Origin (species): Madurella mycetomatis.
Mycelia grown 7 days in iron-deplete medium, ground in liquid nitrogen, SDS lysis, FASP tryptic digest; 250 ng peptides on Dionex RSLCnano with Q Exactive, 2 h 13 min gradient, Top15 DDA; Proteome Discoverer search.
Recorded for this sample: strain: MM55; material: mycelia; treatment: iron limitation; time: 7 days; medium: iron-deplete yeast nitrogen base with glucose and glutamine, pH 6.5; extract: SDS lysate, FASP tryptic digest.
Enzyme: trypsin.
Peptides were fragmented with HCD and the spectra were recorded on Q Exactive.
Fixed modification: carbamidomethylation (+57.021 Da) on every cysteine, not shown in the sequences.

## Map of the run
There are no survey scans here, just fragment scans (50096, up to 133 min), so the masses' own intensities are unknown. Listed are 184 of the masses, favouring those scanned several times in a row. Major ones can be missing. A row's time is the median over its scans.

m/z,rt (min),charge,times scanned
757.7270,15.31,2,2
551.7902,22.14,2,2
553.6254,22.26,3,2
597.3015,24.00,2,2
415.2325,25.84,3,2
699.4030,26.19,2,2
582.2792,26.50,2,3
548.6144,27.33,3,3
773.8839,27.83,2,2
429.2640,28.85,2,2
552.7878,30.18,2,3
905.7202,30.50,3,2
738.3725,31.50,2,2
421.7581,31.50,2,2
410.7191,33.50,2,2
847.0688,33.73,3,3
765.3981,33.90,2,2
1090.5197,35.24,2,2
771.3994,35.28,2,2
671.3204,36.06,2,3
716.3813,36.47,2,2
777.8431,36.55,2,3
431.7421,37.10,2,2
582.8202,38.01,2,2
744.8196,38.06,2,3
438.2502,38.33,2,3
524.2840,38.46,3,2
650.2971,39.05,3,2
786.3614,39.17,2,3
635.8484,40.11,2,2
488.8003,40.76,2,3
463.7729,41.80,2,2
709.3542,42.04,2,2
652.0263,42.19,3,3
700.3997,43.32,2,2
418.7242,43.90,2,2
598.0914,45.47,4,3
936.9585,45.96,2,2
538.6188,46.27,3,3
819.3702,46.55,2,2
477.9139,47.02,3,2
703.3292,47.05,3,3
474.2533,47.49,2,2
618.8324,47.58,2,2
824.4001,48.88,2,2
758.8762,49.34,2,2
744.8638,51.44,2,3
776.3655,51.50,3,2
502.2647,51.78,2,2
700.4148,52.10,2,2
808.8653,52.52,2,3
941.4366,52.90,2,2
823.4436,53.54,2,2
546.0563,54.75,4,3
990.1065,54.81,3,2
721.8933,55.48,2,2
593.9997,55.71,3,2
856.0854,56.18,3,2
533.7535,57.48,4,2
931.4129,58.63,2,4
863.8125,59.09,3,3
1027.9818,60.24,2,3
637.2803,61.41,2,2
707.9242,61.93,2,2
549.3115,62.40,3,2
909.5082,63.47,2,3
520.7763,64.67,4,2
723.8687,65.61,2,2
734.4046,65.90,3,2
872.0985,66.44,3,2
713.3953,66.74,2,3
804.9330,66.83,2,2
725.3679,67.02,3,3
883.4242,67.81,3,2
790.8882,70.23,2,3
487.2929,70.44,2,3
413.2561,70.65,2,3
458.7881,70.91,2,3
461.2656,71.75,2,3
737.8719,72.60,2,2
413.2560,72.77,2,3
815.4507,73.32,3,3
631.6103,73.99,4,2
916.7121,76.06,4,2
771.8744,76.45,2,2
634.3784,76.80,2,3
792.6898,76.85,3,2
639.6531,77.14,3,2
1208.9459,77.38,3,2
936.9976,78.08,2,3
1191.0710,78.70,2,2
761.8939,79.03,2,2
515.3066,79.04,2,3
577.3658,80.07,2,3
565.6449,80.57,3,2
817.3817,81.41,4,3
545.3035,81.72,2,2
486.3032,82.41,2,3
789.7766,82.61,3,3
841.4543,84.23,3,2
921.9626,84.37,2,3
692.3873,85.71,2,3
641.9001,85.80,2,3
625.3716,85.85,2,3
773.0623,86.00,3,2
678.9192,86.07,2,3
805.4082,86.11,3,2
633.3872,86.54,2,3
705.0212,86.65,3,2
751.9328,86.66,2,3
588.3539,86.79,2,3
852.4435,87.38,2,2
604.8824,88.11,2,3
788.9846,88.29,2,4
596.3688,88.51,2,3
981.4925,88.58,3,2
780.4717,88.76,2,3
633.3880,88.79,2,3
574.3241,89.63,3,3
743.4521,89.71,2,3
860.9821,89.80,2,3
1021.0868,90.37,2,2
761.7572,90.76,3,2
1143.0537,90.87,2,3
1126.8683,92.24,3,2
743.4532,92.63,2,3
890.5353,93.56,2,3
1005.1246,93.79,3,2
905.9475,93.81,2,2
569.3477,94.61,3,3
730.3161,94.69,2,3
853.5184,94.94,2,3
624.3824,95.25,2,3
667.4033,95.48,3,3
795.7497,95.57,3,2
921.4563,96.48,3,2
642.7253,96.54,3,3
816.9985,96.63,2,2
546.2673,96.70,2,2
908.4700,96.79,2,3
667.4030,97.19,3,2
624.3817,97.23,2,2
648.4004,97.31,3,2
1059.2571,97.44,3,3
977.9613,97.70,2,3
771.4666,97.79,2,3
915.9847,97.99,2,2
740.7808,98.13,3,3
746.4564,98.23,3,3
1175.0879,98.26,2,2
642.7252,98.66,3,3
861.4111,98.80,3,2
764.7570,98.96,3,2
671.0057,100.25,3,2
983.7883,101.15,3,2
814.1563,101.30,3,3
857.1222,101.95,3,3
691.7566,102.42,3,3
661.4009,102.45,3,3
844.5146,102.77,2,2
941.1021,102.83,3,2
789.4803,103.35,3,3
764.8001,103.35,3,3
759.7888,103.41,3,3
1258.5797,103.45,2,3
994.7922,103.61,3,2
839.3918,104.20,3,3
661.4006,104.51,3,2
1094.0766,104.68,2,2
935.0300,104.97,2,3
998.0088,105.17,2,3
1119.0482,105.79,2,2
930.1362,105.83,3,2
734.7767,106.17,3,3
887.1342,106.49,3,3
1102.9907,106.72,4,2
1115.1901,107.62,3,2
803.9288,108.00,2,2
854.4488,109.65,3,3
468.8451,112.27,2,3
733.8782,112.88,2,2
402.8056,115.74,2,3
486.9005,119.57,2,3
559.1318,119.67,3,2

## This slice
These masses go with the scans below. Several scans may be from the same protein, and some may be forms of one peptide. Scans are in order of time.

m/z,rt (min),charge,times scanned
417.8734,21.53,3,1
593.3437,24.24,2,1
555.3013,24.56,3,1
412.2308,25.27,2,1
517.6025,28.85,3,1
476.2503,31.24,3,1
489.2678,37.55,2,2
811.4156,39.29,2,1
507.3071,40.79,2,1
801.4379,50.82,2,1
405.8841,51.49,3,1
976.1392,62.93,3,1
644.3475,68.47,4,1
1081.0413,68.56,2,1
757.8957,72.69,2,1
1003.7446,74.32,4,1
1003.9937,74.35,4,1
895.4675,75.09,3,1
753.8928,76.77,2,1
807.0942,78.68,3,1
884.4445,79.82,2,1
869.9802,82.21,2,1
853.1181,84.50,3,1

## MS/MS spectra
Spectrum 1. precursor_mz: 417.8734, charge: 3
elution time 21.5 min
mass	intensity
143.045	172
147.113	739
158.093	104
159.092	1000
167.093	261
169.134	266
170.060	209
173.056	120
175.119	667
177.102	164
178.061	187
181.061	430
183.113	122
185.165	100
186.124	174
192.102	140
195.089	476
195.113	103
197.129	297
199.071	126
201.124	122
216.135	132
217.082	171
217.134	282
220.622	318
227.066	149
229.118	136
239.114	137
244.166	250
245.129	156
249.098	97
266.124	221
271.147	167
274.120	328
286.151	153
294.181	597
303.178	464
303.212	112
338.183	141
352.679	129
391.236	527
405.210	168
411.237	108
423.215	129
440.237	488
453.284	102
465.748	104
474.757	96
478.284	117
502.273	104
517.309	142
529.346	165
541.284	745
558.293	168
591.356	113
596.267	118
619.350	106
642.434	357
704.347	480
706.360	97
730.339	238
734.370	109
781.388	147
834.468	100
Ion assignments: 147.113 = y1+ +K; 294.181 = y2+ +F; 391.236 = y3+ +P; 619.350 = y5+ +VE; 834.468 = y7+ +SK; 474.757 = y9++ +GG; 502.273 = y4-H2O+; 465.748 = y9-H2O++
Putative IDs:
- MGDGGSKVEPFK: 99%
From: Proteasome subunit alpha type (MMYC01_201433, A0A175WCF0)

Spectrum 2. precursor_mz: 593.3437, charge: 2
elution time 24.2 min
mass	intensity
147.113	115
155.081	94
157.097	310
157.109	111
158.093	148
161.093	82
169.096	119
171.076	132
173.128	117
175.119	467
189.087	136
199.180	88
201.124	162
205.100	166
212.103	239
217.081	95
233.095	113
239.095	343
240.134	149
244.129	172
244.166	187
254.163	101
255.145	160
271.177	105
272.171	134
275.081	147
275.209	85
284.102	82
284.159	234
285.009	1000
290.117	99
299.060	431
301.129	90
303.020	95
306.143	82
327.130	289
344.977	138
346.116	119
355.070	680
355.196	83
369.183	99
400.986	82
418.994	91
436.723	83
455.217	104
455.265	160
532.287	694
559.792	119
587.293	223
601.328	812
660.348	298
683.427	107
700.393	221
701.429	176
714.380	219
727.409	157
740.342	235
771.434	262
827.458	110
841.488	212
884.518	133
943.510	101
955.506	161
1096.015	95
Ion assignments: 147.113 = y1+ +K; 275.209 = y2+ +K; 601.328 = y5+ +PND; 700.393 = y6+ +V; 771.434 = y7+ +A; 884.518 = y8+ +L; 189.087 = b2+ +TS; 171.076 = b2-H2O+; 284.159 = b3-H2O+; 161.093 = a2+
Putative IDs:
- TSLLAVPNDKK: 95%
From: alkaline phosphatase (MMYC01_206599, A0A175VVY6)

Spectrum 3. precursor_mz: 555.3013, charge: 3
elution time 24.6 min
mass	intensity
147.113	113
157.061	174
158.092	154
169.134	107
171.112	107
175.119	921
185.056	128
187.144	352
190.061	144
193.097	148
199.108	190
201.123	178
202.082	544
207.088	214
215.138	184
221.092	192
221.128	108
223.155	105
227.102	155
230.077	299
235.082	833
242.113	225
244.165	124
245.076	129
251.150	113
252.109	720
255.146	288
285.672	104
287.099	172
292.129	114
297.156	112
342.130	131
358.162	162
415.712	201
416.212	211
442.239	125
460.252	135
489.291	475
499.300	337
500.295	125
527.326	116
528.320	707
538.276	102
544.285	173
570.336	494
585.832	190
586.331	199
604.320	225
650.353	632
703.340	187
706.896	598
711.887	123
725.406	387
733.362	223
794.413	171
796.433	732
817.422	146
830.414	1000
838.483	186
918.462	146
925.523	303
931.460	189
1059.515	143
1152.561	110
Ion assignments: 175.119 = y1+ +R; 499.300 = y4+ +PVQ; 528.320 = y9++; 585.832 = y10++ +D; 650.353 = y11++ +E; 706.896 = y12++ +L; 252.109 = b2+ +NH; 158.092 = y1-NH3+; 725.406 = y6-NH3+; 838.483 = y7-NH3+; 925.523 = y8-NH3+; 235.082 = b2-NH3+; 358.162 = internal LED; 586.331 = y10++ isotope
Putative IDs:
- NHLEDLSISRPVQR: 90%
From: Probable methionine--tRNA ligase, mitochondrial (MMYC01_204223, A0A175W3E3)

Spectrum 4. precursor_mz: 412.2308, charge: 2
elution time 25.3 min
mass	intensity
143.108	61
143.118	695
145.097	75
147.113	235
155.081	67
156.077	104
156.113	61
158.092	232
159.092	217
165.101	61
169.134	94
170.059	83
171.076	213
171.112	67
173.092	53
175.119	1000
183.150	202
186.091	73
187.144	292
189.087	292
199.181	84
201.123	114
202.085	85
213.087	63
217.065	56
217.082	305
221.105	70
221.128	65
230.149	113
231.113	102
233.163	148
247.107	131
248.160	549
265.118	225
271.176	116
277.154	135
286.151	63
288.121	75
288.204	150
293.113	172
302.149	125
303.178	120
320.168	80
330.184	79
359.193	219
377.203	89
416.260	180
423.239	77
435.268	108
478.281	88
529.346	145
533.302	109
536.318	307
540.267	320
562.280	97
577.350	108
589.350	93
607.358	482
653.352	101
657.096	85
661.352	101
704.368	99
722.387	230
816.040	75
Ion assignments: 147.113 = y1+ +K; 248.160 = y2+ +T; 377.203 = y3+ +E; 540.267 = y4+ +Y; 653.352 = y5+ +I; 171.112 = b2+ +GL; 230.149 = y2-H2O+; 359.193 = y3-H2O+; 143.118 = a2+
Putative IDs:
- GLIYETK: 90%
From: Probable methionine--tRNA ligase, mitochondrial (MMYC01_204223, A0A175W3E3)

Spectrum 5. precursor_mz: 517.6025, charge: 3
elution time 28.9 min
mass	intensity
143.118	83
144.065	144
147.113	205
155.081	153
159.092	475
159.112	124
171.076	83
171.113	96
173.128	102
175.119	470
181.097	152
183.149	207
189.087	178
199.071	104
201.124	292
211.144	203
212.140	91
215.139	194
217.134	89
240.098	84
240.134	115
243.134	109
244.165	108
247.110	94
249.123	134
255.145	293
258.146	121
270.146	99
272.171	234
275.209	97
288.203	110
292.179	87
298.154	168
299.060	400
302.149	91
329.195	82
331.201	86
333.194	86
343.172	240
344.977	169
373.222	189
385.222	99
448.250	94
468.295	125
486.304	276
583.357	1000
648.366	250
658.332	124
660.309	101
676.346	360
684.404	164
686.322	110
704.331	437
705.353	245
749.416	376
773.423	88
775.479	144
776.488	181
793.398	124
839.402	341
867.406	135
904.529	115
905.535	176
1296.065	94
Ion assignments: 175.119 = y1+ +R; 272.171 = y2+ +P; 373.222 = y3+ +T; 486.304 = y4+ +L; 583.357 = y5+ +P; 292.179 = y5++; 684.404 = y6+ +T; 343.172 = b3+ +EGR; 704.331 = b6+ +PTY; 867.406 = b7+ +Y; 255.145 = y2-NH3+; 468.295 = y4-H2O+; 686.322 = b6-H2O+; 676.346 = a6+; 839.402 = a7+
Putative IDs:
- EGRPTYYTPLTPR: 99%
From: Thioredoxin domain-containing protein 5 (MMYC01_206258, A0A175VZ79)

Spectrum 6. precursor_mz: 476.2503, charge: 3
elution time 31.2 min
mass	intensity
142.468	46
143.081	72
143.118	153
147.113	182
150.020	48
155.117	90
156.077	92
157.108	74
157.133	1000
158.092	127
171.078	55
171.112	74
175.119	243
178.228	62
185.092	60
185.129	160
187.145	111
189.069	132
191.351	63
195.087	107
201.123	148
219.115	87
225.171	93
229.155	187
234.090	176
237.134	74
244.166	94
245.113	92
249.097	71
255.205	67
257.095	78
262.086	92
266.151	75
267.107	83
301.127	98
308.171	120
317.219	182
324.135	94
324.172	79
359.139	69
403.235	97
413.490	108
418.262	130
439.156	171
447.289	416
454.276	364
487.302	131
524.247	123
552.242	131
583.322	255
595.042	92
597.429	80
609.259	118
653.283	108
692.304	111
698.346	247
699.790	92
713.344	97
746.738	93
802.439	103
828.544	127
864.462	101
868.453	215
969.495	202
Ion assignments: 147.113 = y1+ +K; 317.219 = y3+ +GI; 454.276 = y4+ +H; 583.322 = y5+ +E; 698.346 = y6+ +D; 868.453 = y8+ +GI; 969.495 = y9+ +T; 185.129 = b2+ +AI; 157.133 = a2+; 308.171 = internal HGI; 439.156 = internal DEHG
Putative IDs:
- AILCTGIDEHGIK: 99%
From: Probable methionine--tRNA ligase, mitochondrial (MMYC01_204223, A0A175W3E3)

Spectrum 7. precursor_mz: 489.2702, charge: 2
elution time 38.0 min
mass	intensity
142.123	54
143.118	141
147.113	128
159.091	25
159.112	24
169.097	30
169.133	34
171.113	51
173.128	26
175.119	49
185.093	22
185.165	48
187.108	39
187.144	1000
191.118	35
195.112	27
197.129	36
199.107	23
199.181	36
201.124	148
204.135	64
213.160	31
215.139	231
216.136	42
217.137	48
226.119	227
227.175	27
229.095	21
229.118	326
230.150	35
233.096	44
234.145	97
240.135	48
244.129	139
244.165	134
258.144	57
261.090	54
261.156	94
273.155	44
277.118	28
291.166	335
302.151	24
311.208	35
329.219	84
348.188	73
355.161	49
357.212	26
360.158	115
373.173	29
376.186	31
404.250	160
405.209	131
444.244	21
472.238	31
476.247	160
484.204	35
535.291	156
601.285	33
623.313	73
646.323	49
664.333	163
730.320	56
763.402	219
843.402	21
Ion assignments: 147.113 = y1+ +K; 234.145 = y2+ +S; 291.166 = y3+ +G; 404.250 = y4+ +I; 535.291 = y5+ +M; 664.333 = y6+ +E; 763.402 = y7+ +V; 215.139 = b2+ +TL; 216.136 = y2-H2O+; 273.155 = y3-H2O+; 646.323 = y6-H2O+; 197.129 = b2-H2O+; 187.144 = a2+; 143.118 = internal IG-CO; 171.113 = internal IG; 185.165 = internal LV-CO; 201.124 = internal VE-CO; 213.160 = internal LV; 229.118 = internal VE; 233.096 = internal EM-CO; 240.135 = internal IGS-H2O; 258.144 = internal IGS; 261.090 = internal EM; 302.151 = internal MIG; 360.158 = internal VEM
Putative IDs:
- TLVEMIGSK: 99%
From: Proteasome subunit alpha type (MMYC01_201433, A0A175WCF0)

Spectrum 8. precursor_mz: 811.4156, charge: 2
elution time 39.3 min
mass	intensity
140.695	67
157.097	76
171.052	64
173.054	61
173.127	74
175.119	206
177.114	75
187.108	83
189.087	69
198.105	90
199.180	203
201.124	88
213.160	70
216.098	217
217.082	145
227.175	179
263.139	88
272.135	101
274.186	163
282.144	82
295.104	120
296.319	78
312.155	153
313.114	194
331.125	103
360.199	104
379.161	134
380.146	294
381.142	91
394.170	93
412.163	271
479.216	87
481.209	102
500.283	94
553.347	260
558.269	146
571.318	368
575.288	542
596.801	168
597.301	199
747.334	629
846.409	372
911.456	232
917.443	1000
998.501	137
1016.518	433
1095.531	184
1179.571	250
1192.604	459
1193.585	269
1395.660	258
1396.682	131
Ion assignments: 175.119 = y1+ +R; 360.199 = y3+ +AN; 575.288 = y5+ +NT; 747.334 = y7+ +GD; 846.409 = y8+ +V; 917.443 = y9+ +A; 1016.518 = y10+ +V; 1179.571 = y11+ +Y; 1395.660 = y13+ +SE; 227.175 = b2+ +IL; 272.135 = y2-NH3+; 558.269 = y5-NH3+; 998.501 = y10-H2O+; 199.180 = a2+; 157.097 = internal VG; 173.054 = internal GD; 173.127 = internal LS-CO; 189.087 = internal SE-CO; 201.124 = internal LS; 216.098 = internal NT; 217.082 = internal SE; 263.139 = internal YV; 313.114 = internal DNT-H2O; 331.125 = internal DNT; 380.146 = internal SEY; 479.216 = internal SEYV
Putative IDs:
- ILSEYVAVGDNTANR: 99%
From: Acyltransferase LovD (MMYC01_209375, A0A175VRF3)

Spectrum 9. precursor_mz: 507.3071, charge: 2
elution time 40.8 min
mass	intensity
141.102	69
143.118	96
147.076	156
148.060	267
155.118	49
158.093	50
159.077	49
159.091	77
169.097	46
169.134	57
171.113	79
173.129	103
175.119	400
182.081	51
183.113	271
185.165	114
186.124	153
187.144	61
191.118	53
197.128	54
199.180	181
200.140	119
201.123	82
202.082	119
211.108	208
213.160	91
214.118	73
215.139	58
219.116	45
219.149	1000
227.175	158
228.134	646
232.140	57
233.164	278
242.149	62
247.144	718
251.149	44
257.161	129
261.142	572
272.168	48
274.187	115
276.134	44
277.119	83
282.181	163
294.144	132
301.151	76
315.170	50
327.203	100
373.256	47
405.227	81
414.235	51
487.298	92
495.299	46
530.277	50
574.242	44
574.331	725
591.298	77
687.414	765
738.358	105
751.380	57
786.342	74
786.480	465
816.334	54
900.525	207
Ion assignments: 175.119 = y1+ +R; 274.187 = y2+ +V; 373.256 = y3+ +V; 574.331 = y5+ +NS; 786.480 = y7+ +IV; 228.134 = b2+ +VQ; 158.093 = y1-NH3+; 257.161 = y2-NH3+; 211.108 = b2-NH3+; 200.140 = a2+; 301.151 = internal VNS; 327.203 = internal IVN; 414.235 = internal IVNS
Putative IDs:
- VQIVNSVVR: 45%
- VQVINSVVR: 30%
From: Tyrosinase (MMYC01_202599, A0A175WC79), if the peptide is right

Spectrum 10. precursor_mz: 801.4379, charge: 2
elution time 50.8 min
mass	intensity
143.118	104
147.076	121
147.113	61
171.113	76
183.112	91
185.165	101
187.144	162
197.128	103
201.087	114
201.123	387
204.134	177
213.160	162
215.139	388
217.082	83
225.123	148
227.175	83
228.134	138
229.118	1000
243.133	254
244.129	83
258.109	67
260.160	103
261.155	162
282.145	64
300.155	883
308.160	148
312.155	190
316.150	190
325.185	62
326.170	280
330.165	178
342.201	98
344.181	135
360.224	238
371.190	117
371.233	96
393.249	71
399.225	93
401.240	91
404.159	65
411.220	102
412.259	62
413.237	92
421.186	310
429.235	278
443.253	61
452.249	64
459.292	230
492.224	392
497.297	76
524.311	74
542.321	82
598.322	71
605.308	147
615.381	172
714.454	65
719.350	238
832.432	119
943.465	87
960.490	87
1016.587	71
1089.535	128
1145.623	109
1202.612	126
Ion assignments: 147.113 = y1+ +K; 204.134 = y2+ +G; 360.224 = y4+ +GV; 459.292 = y5+ +V; 615.381 = y7+ +GV; 714.454 = y8+ +V; 401.240 = y9++ +S; 1145.623 = y12+ +ENT; 243.133 = b2+ +EL; 344.181 = b3+ +T; 443.253 = y10-NH3++; 225.123 = b2-H2O+; 326.170 = b3-H2O+; 215.139 = a2+; 244.129 = internal SVG
Putative IDs:
- ELTIENTSVGVVGVGK: 98%
From: Proteasome subunit alpha type (MMYC01_201433, A0A175WCF0)
Likely co-fragmented peptide: VEAVLEQINIACNK [z=2] - 229.118 = b2+; 261.155 = y2+; 300.155 = b3+; 399.225 = b4+; 421.186 = y3+; 492.224 = y4+; 605.308 = y5+; 719.350 = y6+; 832.432 = y7+; 960.490 = y8+; 1089.535 = y9+; 1202.612 = y10+

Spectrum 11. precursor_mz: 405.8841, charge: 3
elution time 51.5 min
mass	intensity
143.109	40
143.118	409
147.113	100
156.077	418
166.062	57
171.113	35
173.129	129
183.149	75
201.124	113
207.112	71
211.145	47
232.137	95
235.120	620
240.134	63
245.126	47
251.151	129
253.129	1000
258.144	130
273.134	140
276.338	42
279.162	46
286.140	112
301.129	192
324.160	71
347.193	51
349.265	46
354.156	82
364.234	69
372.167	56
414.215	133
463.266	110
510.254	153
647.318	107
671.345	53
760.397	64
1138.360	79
Ion assignments: 147.113 = y1+ +K; 347.193 = y3+ +AE; 510.254 = y4+ +Y; 647.318 = y5+ +H; 324.160 = y5++; 760.397 = y6+ +L; 171.113 = b2+ +GL; 258.144 = y2-H2O+; 143.118 = a2+; 286.140 = internal LGD; 364.234 = internal LLH; 372.167 = internal HYA; 414.215 = internal LHY
Putative IDs:
- GLGDLLHYAEK: 99%
From: Thioredoxin domain-containing protein 5 (MMYC01_206258, A0A175VZ79)

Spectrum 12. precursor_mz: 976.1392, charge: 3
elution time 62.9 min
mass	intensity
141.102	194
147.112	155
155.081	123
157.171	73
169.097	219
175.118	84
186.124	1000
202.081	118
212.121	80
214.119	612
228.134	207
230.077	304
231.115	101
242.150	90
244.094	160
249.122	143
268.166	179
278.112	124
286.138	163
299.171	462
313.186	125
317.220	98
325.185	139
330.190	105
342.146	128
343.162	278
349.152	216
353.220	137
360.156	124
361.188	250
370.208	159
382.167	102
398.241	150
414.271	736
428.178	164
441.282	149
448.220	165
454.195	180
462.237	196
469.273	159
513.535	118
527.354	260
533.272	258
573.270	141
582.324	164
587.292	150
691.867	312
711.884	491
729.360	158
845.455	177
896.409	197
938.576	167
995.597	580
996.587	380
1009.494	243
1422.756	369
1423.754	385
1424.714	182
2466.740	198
Ion assignments: 147.112 = y1+ +K; 317.220 = y3+ +GL; 414.271 = y4+ +P; 527.354 = y5+ +L; 938.576 = y9+; 995.597 = y10+ +G; 1422.756 = y15+; 711.884 = y15++; 214.119 = b2+ +NV; 361.188 = b3+ +F; 462.237 = b4+ +T; 313.186 = y6-NH3++; 582.324 = y12-H2O++; 573.270 = b5-H2O+; 186.124 = a2+; 141.102 = internal PA-CO; 155.081 = internal GP; 169.097 = internal PA; 202.081 = internal DN-CO; 228.134 = internal NI; 230.077 = internal DN; 231.115 = internal FT-H2O; 244.094 = internal EN; 249.122 = internal FT; 268.166 = internal LPG; 343.162 = internal NID; 428.178 = internal PSGAD; 1423.754 = y15+ isotope
Putative IDs:
- NVFTENIDNLDNDPSGADGPAKDLPGLK: 90%
From: alkaline phosphatase (MMYC01_206599, A0A175VVY6)

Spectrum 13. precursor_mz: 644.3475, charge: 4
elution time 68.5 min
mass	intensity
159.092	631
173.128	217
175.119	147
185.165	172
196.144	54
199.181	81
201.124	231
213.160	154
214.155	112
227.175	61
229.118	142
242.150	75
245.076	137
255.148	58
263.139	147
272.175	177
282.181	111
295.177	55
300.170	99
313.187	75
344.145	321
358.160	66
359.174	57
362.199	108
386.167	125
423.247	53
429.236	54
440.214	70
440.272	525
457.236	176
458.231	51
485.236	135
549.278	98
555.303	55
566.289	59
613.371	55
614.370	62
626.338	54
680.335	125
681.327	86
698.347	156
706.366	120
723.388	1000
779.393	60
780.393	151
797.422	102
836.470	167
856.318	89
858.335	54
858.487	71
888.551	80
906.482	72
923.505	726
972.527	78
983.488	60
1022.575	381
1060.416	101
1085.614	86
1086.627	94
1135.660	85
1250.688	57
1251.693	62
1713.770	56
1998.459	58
Ion assignments: 175.119 = y1+ +R; 440.272 = y3+ +HK; 555.303 = y4+ +D; 626.338 = y5+ +A; 723.388 = y6+ +P; 362.199 = y6++; 836.470 = y7+ +L; 923.505 = y8+ +S; 1022.575 = y9+ +V; 1135.660 = y10+ +I; 1250.688 = y11+ +D; 242.150 = b2+ +QI; 313.187 = b3+ +A; 698.347 = b7+; 797.422 = b8+ +V; 983.488 = b9+ +W; 423.247 = y3-NH3+; 706.366 = y6-NH3+; 906.482 = y8-NH3+; 295.177 = b3-H2O+; 566.289 = b6-H2O+; 680.335 = b7-H2O+; 681.327 = b7-NH3+; 780.393 = b8-NH3+; 214.155 = a2+; 173.128 = internal SL-CO; 185.165 = internal LV-CO; 201.124 = internal SL; 213.160 = internal LV; 229.118 = internal VE; 245.076 = internal ED; 272.175 = internal WL-CO; 282.181 = internal IAP; 300.170 = internal WL; 344.145 = internal VED; 358.160 = internal EDI; 386.167 = internal PSSN; 485.236 = internal PSSNV; 549.278 = internal PADHK; 159.092 = imm(W); 1251.693 = y11+ isotope
Putative IDs:
- QIAPSSNVWLVEDIVSLPADHKR: 99%
From: Dolichyl-phosphate-mannose--protein mannosyltransferase (MMYC01_202351, A0A175WEC3)

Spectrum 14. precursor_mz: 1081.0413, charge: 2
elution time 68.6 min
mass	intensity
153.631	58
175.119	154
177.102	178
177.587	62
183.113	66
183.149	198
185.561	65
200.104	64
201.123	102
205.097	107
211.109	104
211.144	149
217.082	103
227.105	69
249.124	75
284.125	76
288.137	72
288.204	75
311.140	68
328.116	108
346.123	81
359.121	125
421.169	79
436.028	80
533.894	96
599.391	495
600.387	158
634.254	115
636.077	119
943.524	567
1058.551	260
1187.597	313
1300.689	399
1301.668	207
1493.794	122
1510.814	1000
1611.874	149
Ion assignments: 175.119 = y1+ +R; 288.204 = y2+ +L; 599.391 = y5+ +PIT; 943.524 = y8+ +NTE; 1058.551 = y9+ +D; 1187.597 = y10+ +E; 1300.689 = y11+ +L; 1510.814 = y13+ +PI; 1611.874 = y14+ +T; 205.097 = b2+ +GF; 421.169 = b4+ +TD; 1493.794 = y13-NH3+; 288.137 = b3-H2O+; 177.102 = a2+; 183.149 = internal PI-CO; 211.144 = internal PI; 217.082 = internal TD; 227.105 = internal EP; 249.124 = internal FT; 328.116 = internal TDE-H2O; 346.123 = internal TDE; 359.121 = internal EDN
Putative IDs:
- GFTDETPILEDNTEPITLR: 99%
From: Acyltransferase LovD (MMYC01_209375, A0A175VRF3)

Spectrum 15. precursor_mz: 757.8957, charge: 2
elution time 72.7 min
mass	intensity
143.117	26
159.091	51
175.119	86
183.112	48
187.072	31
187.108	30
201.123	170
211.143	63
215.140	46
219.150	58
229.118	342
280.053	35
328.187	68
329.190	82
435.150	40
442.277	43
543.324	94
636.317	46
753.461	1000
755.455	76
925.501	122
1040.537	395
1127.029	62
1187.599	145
Ion assignments: none made
Putative IDs: unidentified

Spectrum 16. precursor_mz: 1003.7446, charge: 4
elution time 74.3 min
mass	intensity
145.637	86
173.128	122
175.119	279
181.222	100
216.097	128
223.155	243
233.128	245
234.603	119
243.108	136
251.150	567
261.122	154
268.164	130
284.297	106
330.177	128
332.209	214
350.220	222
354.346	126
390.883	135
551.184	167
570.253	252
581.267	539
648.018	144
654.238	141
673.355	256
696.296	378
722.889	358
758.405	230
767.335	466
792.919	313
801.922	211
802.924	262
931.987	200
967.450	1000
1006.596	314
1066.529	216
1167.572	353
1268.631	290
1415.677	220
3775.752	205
Ion assignments: 175.119 = y1+ +R; 581.267 = y5+; 696.296 = y6+ +D; 767.335 = y7+ +A; 967.450 = y9+ +SI; 1066.529 = y10+ +V; 1167.572 = y11+ +T; 1268.631 = y12+ +T; 1415.677 = y13+ +F; 251.150 = b2+ +HL; 350.220 = b3+ +V; 1006.596 = b9+; 673.355 = b12++ +SHD; 722.889 = b13++ +V; 758.405 = b14++ +A; 801.922 = b15++ +S; 931.987 = b17++ +PY; 332.209 = b3-H2O+; 792.919 = b15-H2O++; 223.155 = a2+; 216.097 = internal TN; 233.128 = internal PY-CO; 243.108 = internal NQ; 261.122 = internal PY; 570.253 = internal PTNQE
Putative IDs:
- HLVTDTILLSHDVASPYYPTNQEFTTVSIADAYGDR selected as M+2: 90%
From: Dolichyl-phosphate-mannose--protein mannosyltransferase (MMYC01_202351, A0A175WEC3)

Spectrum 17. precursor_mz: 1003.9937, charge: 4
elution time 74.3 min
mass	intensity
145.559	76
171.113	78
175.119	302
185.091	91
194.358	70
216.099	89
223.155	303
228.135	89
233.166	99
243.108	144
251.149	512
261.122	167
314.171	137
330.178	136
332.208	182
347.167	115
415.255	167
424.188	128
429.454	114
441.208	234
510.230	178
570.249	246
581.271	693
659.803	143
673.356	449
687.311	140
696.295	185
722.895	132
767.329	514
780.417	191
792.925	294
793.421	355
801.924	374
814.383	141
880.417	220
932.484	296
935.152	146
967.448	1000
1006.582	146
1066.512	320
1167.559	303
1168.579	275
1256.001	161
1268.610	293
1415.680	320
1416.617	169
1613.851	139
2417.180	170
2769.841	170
Ion assignments: 175.119 = y1+ +R; 347.167 = y3+ +GD; 510.230 = y4+ +Y; 581.271 = y5+ +A; 696.295 = y6+ +D; 767.329 = y7+ +A; 880.417 = y8+ +I; 967.448 = y9+ +S; 1066.512 = y10+ +V; 1167.559 = y11+ +T; 1268.610 = y12+ +T; 1415.680 = y13+ +F; 251.149 = b2+ +HL; 780.417 = b7+; 1006.582 = b9+ +LL; 673.356 = b12++ +SHD; 722.895 = b13++ +V; 801.924 = b15++ +AS; 332.208 = b3-H2O+; 792.925 = b15-H2O++; 223.155 = a2+; 171.113 = internal VA; 185.091 = internal SP; 216.099 = internal TN; 243.108 = internal NQ; 261.122 = internal PY; 424.188 = internal PYY; 441.208 = internal PTNQ; 570.249 = internal PTNQE; 793.421 = b15-H2O++ isotope
Putative IDs:
- HLVTDTILLSHDVASPYYPTNQEFTTVSIADAYGDR selected as M+3: 95%
From: Dolichyl-phosphate-mannose--protein mannosyltransferase (MMYC01_202351, A0A175WEC3)

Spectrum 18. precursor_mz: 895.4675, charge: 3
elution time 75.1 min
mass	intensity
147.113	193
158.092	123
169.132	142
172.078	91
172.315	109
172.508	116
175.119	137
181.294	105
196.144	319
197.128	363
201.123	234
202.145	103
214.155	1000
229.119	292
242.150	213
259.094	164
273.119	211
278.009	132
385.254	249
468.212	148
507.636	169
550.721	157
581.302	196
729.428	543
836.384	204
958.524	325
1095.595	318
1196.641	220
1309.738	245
Ion assignments: 147.113 = y1+ +K; 729.428 = y6+; 1095.595 = y9+ +HTQ; 1196.641 = y10+ +T; 1309.738 = y11+ +L; 242.150 = b2+ +QI; 214.155 = a2+; 201.123 = internal SL; 229.119 = internal VE; 259.094 = internal EE; 273.119 = internal GSQ
Putative IDs:
- QIVEEGSQINEFLTHTQPWSLVK selected as M+1: 90%
From: Probable methionine--tRNA ligase, mitochondrial (MMYC01_204223, A0A175W3E3)

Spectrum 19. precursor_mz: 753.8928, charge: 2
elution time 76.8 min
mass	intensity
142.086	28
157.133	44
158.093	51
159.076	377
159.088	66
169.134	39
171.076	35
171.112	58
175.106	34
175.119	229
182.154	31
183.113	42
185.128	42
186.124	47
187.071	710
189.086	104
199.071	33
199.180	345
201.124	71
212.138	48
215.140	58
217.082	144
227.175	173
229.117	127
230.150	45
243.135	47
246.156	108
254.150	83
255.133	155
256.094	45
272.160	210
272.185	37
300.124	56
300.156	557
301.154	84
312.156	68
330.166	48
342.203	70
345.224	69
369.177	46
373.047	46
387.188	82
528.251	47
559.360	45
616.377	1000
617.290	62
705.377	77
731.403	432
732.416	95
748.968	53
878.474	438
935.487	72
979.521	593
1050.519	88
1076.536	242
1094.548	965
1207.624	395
Ion assignments: 175.119 = y1+ +R; 246.156 = y2+ +A; 345.224 = y3+ +V; 559.360 = y5+ +TL; 616.377 = y6+ +G; 731.403 = y7+ +D; 878.474 = y8+ +F; 979.521 = y9+ +T; 1094.548 = y10+ +D; 1207.624 = y11+ +L; 187.071 = b2+ +DA; 300.156 = b3+ +L; 158.093 = y1-NH3+; 1076.536 = y10-H2O+; 159.076 = a2+; 272.160 = a3+; 157.133 = internal AL-CO; 171.112 = internal VA; 185.128 = internal AL; 189.086 = internal DT-CO; 199.071 = internal DT-H2O; 199.180 = internal LL-CO; 201.124 = internal LD-CO; 215.140 = internal TL; 217.082 = internal DT; 227.175 = internal LL; 229.117 = internal LD; 312.156 = internal LDT-H2O; 330.166 = internal LDT; 342.203 = internal LLD; 387.188 = internal DGTL
Putative IDs:
- DALLDTFDGTLVAR: 99%
From: Outer spore wall protein RRT8 (MMYC01_200806, A0A175WHS6)

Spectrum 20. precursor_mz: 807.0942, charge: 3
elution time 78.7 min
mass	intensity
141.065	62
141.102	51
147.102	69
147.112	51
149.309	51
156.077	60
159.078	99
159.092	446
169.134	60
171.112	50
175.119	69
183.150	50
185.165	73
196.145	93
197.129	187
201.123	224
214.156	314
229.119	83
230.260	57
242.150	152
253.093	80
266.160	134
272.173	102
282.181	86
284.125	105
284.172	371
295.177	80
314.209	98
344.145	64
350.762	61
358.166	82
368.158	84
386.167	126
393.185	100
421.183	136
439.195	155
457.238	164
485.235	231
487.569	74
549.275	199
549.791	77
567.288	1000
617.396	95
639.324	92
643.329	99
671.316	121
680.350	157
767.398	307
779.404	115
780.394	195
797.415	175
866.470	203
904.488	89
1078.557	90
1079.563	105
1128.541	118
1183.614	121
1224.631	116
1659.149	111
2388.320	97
Ion assignments: 147.112 = y1+ +K; 284.172 = y2+ +H; 567.288 = y5+ +PAD; 767.398 = y7+ +SL; 866.470 = y8+ +V; 242.150 = b2+ +QI; 797.415 = b8+; 266.160 = y2-H2O+; 549.275 = y5-H2O+; 295.177 = b3-H2O+; 779.404 = b8-H2O+; 780.394 = b8-NH3+; 1078.557 = b10-H2O+; 214.156 = a2+; 201.123 = internal SL; 229.119 = internal VE; 253.093 = internal DH; 282.181 = internal IAP; 284.125 = internal PAD; 344.145 = internal VED; 386.167 = internal PSSN; 421.183 = internal PADH; 485.235 = internal PSSNV; 671.316 = internal PSSNVW; 159.092 = imm(W); 1079.563 = b10-H2O+ isotope
Putative IDs:
- QIAPSSNVWLVEDIVSLPADHK selected as M+1: 90%
From: Dolichyl-phosphate-mannose--protein mannosyltransferase (MMYC01_202351, A0A175WEC3)

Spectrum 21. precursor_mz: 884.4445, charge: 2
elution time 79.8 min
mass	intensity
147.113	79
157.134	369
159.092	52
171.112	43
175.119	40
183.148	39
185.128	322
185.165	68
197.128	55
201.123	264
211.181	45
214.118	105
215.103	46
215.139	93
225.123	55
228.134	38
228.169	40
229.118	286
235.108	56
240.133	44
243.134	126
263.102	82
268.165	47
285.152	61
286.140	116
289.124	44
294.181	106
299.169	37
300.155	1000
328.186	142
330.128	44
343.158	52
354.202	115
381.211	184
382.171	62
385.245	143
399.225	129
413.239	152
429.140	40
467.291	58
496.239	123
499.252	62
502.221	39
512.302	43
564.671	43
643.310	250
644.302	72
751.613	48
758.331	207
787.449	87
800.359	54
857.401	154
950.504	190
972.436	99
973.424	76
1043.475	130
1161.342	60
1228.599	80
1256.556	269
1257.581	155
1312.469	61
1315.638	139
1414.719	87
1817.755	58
Ion assignments: 147.113 = y1+ +K; 294.181 = y2+ +F; 381.211 = y3+ +S; 496.239 = y4+ +D; 643.310 = y5+ +F; 758.331 = y6+ +D; 857.401 = y7+ +V; 972.436 = y8+ +D; 1043.475 = y9+ +A; 1256.556 = y12+ +GGV; 185.128 = b2+ +AI; 300.155 = b3+ +D; 413.239 = b4+ +L; 512.302 = b5+ +V; 157.134 = a2+; 385.245 = a4+; 171.112 = internal VA; 201.123 = internal ID-CO; 214.118 = internal VGG; 215.103 = internal DV; 228.134 = internal GVA; 229.118 = internal ID; 235.108 = internal SF; 263.102 = internal DF; 286.140 = internal VAD; 328.186 = internal DLV; 330.128 = internal DVD; 343.158 = internal GVAD
Putative IDs:
- AIDLVGGVADVDFDSFK: 99%
From: Thioredoxin domain-containing protein 5 (MMYC01_206258, A0A175VZ79)

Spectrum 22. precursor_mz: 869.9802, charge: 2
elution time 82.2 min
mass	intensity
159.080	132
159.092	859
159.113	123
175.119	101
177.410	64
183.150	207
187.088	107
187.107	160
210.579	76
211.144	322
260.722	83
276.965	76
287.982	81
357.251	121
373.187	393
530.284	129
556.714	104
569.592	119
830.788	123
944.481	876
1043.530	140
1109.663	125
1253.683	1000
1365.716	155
Ion assignments: 175.119 = y1+ +R; 944.481 = y9+; 1253.683 = y12+ +PLV; 187.107 = b2+ +SV; 373.187 = b3+ +W; 159.113 = a2+; 183.150 = internal LP-CO; 211.144 = internal LP; 159.092 = imm(W)
Putative IDs:
- SVWLPLVPELSASNAR: 90%
From: Thioredoxin domain-containing protein 5 (MMYC01_206258, A0A175VZ79)

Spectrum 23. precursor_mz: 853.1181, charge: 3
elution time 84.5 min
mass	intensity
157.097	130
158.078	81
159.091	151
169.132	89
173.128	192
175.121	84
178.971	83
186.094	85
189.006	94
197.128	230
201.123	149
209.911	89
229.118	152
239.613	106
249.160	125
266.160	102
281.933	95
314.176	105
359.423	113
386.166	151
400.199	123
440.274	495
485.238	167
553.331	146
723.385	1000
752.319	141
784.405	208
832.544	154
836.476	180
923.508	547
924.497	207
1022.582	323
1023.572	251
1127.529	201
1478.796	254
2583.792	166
Compared with scan 13, the neutral mass is about 17.03 Da lighter. Shared peaks include scan 13's y1+, y3+, y6+, y7+, y8+ and y9+.
Ion assignments: 175.121 = y1+ +R; 440.274 = y3+ +HK; 723.385 = y6+ +PAD; 836.476 = y7+ +L; 923.508 = y8+ +S; 1022.582 = y9+ +V; 1478.796 = y13+; 197.128 = a2+; 173.128 = internal SL-CO; 201.123 = internal SL; 229.118 = internal VE; 266.160 = internal HK; 386.166 = internal PSSN; 400.199 = internal NVW; 485.238 = internal PSSNV; 159.091 = imm(W)
Putative IDs:
- (-17.03)-QIAPSSNVWLVEDIVSLPADHKR: 90%
From: Dolichyl-phosphate-mannose--protein mannosyltransferase (MMYC01_202351, A0A175WEC3)

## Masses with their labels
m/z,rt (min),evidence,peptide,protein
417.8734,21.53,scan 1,MGDGGSKVEPFK,Proteasome subunit alpha type (A0A175WCF0)
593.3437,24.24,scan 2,TSLLAVPNDKK,alkaline phosphatase (A0A175VVY6)
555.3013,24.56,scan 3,NHLEDLSISRPVQR,"Probable methionine--tRNA ligase, mitochondrial (A0A175W3E3)"
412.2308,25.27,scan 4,GLIYETK,"Probable methionine--tRNA ligase, mitochondrial (A0A175W3E3)"
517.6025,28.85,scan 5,EGRPTYYTPLTPR,Thioredoxin domain-containing protein 5 (A0A175VZ79)
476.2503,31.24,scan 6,AILCTGIDEHGIK,"Probable methionine--tRNA ligase, mitochondrial (A0A175W3E3)"
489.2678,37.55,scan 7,TLVEMIGSK,Proteasome subunit alpha type (A0A175WCF0)
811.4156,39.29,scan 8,ILSEYVAVGDNTANR,Acyltransferase LovD (A0A175VRF3)
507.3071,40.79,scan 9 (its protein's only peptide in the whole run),VQIVNSVVR (only a guess),"Tyrosinase (A0A175WC79), if the peptide is right (rests on one peptide)"
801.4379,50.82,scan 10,ELTIENTSVGVVGVGK,Proteasome subunit alpha type (A0A175WCF0)
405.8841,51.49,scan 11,GLGDLLHYAEK,Thioredoxin domain-containing protein 5 (A0A175VZ79)
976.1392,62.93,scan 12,NVFTENIDNLDNDPSGADGPAKDLPGLK,alkaline phosphatase (A0A175VVY6)
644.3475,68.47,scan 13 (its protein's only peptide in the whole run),QIAPSSNVWLVEDIVSLPADHKR,Dolichyl-phosphate-mannose--protein mannosyltransferase (A0A175WEC3) (rests on one peptide)
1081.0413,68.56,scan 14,GFTDETPILEDNTEPITLR,Acyltransferase LovD (A0A175VRF3)
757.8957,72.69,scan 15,unknown,-
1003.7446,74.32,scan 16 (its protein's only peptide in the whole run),HLVTDTILLSHDVASPYYPTNQEFTTVSIADAYGDR selected as M+2,Dolichyl-phosphate-mannose--protein mannosyltransferase (A0A175WEC3) (rests on one peptide)
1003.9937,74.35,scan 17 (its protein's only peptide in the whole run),HLVTDTILLSHDVASPYYPTNQEFTTVSIADAYGDR selected as M+3,Dolichyl-phosphate-mannose--protein mannosyltransferase (A0A175WEC3) (rests on one peptide)
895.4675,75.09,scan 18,QIVEEGSQINEFLTHTQPWSLVK selected as M+1,"Probable methionine--tRNA ligase, mitochondrial (A0A175W3E3)"
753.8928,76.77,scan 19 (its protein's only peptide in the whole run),DALLDTFDGTLVAR,Outer spore wall protein RRT8 (A0A175WHS6) (rests on one peptide)
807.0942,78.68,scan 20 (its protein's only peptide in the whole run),QIAPSSNVWLVEDIVSLPADHK selected as M+1,Dolichyl-phosphate-mannose--protein mannosyltransferase (A0A175WEC3) (rests on one peptide)
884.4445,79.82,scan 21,AIDLVGGVADVDFDSFK,Thioredoxin domain-containing protein 5 (A0A175VZ79)
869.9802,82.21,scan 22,SVWLPLVPELSASNAR,Thioredoxin domain-containing protein 5 (A0A175VZ79)
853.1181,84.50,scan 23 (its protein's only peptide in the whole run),(-17.03)-QIAPSSNVWLVEDIVSLPADHKR,Dolichyl-phosphate-mannose--protein mannosyltransferase (A0A175WEC3) (rests on one peptide)

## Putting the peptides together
- Scans 1, 7 and 10: 3 peptides of Proteasome subunit alpha type (MMYC01_201433, A0A175WCF0). These scans cover residues 107-115 and 204-231 of its 265 residues.
- Scans 2 and 12: 2 peptides of alkaline phosphatase (MMYC01_206599, A0A175VVY6). These scans cover residues 361-371 and 388-415 of its 673 residues.
- Scans 3, 4, 6 and 18: 4 peptides of Probable methionine--tRNA ligase, mitochondrial (MMYC01_204223, A0A175W3E3). These scans cover residues 91-103, 163-169, 254-267 and 478-500 of its 612 residues.
- Scans 5, 11, 21 and 22: 4 peptides of Thioredoxin domain-containing protein 5 (MMYC01_206258, A0A175VZ79). These scans cover residues 334-361, 425-437 and 451-466 of its 700 residues.
- Scans 8 and 14: 2 peptides of Acyltransferase LovD (MMYC01_209375, A0A175VRF3). These scans cover residues 7-21 and 103-121 of its 385 residues.
- Scans 13, 16, 17, 20 and 23: 3 peptides of Dolichyl-phosphate-mannose--protein mannosyltransferase (MMYC01_202351, A0A175WEC3). These scans cover residues 414-449 and 508-530 of its 775 residues.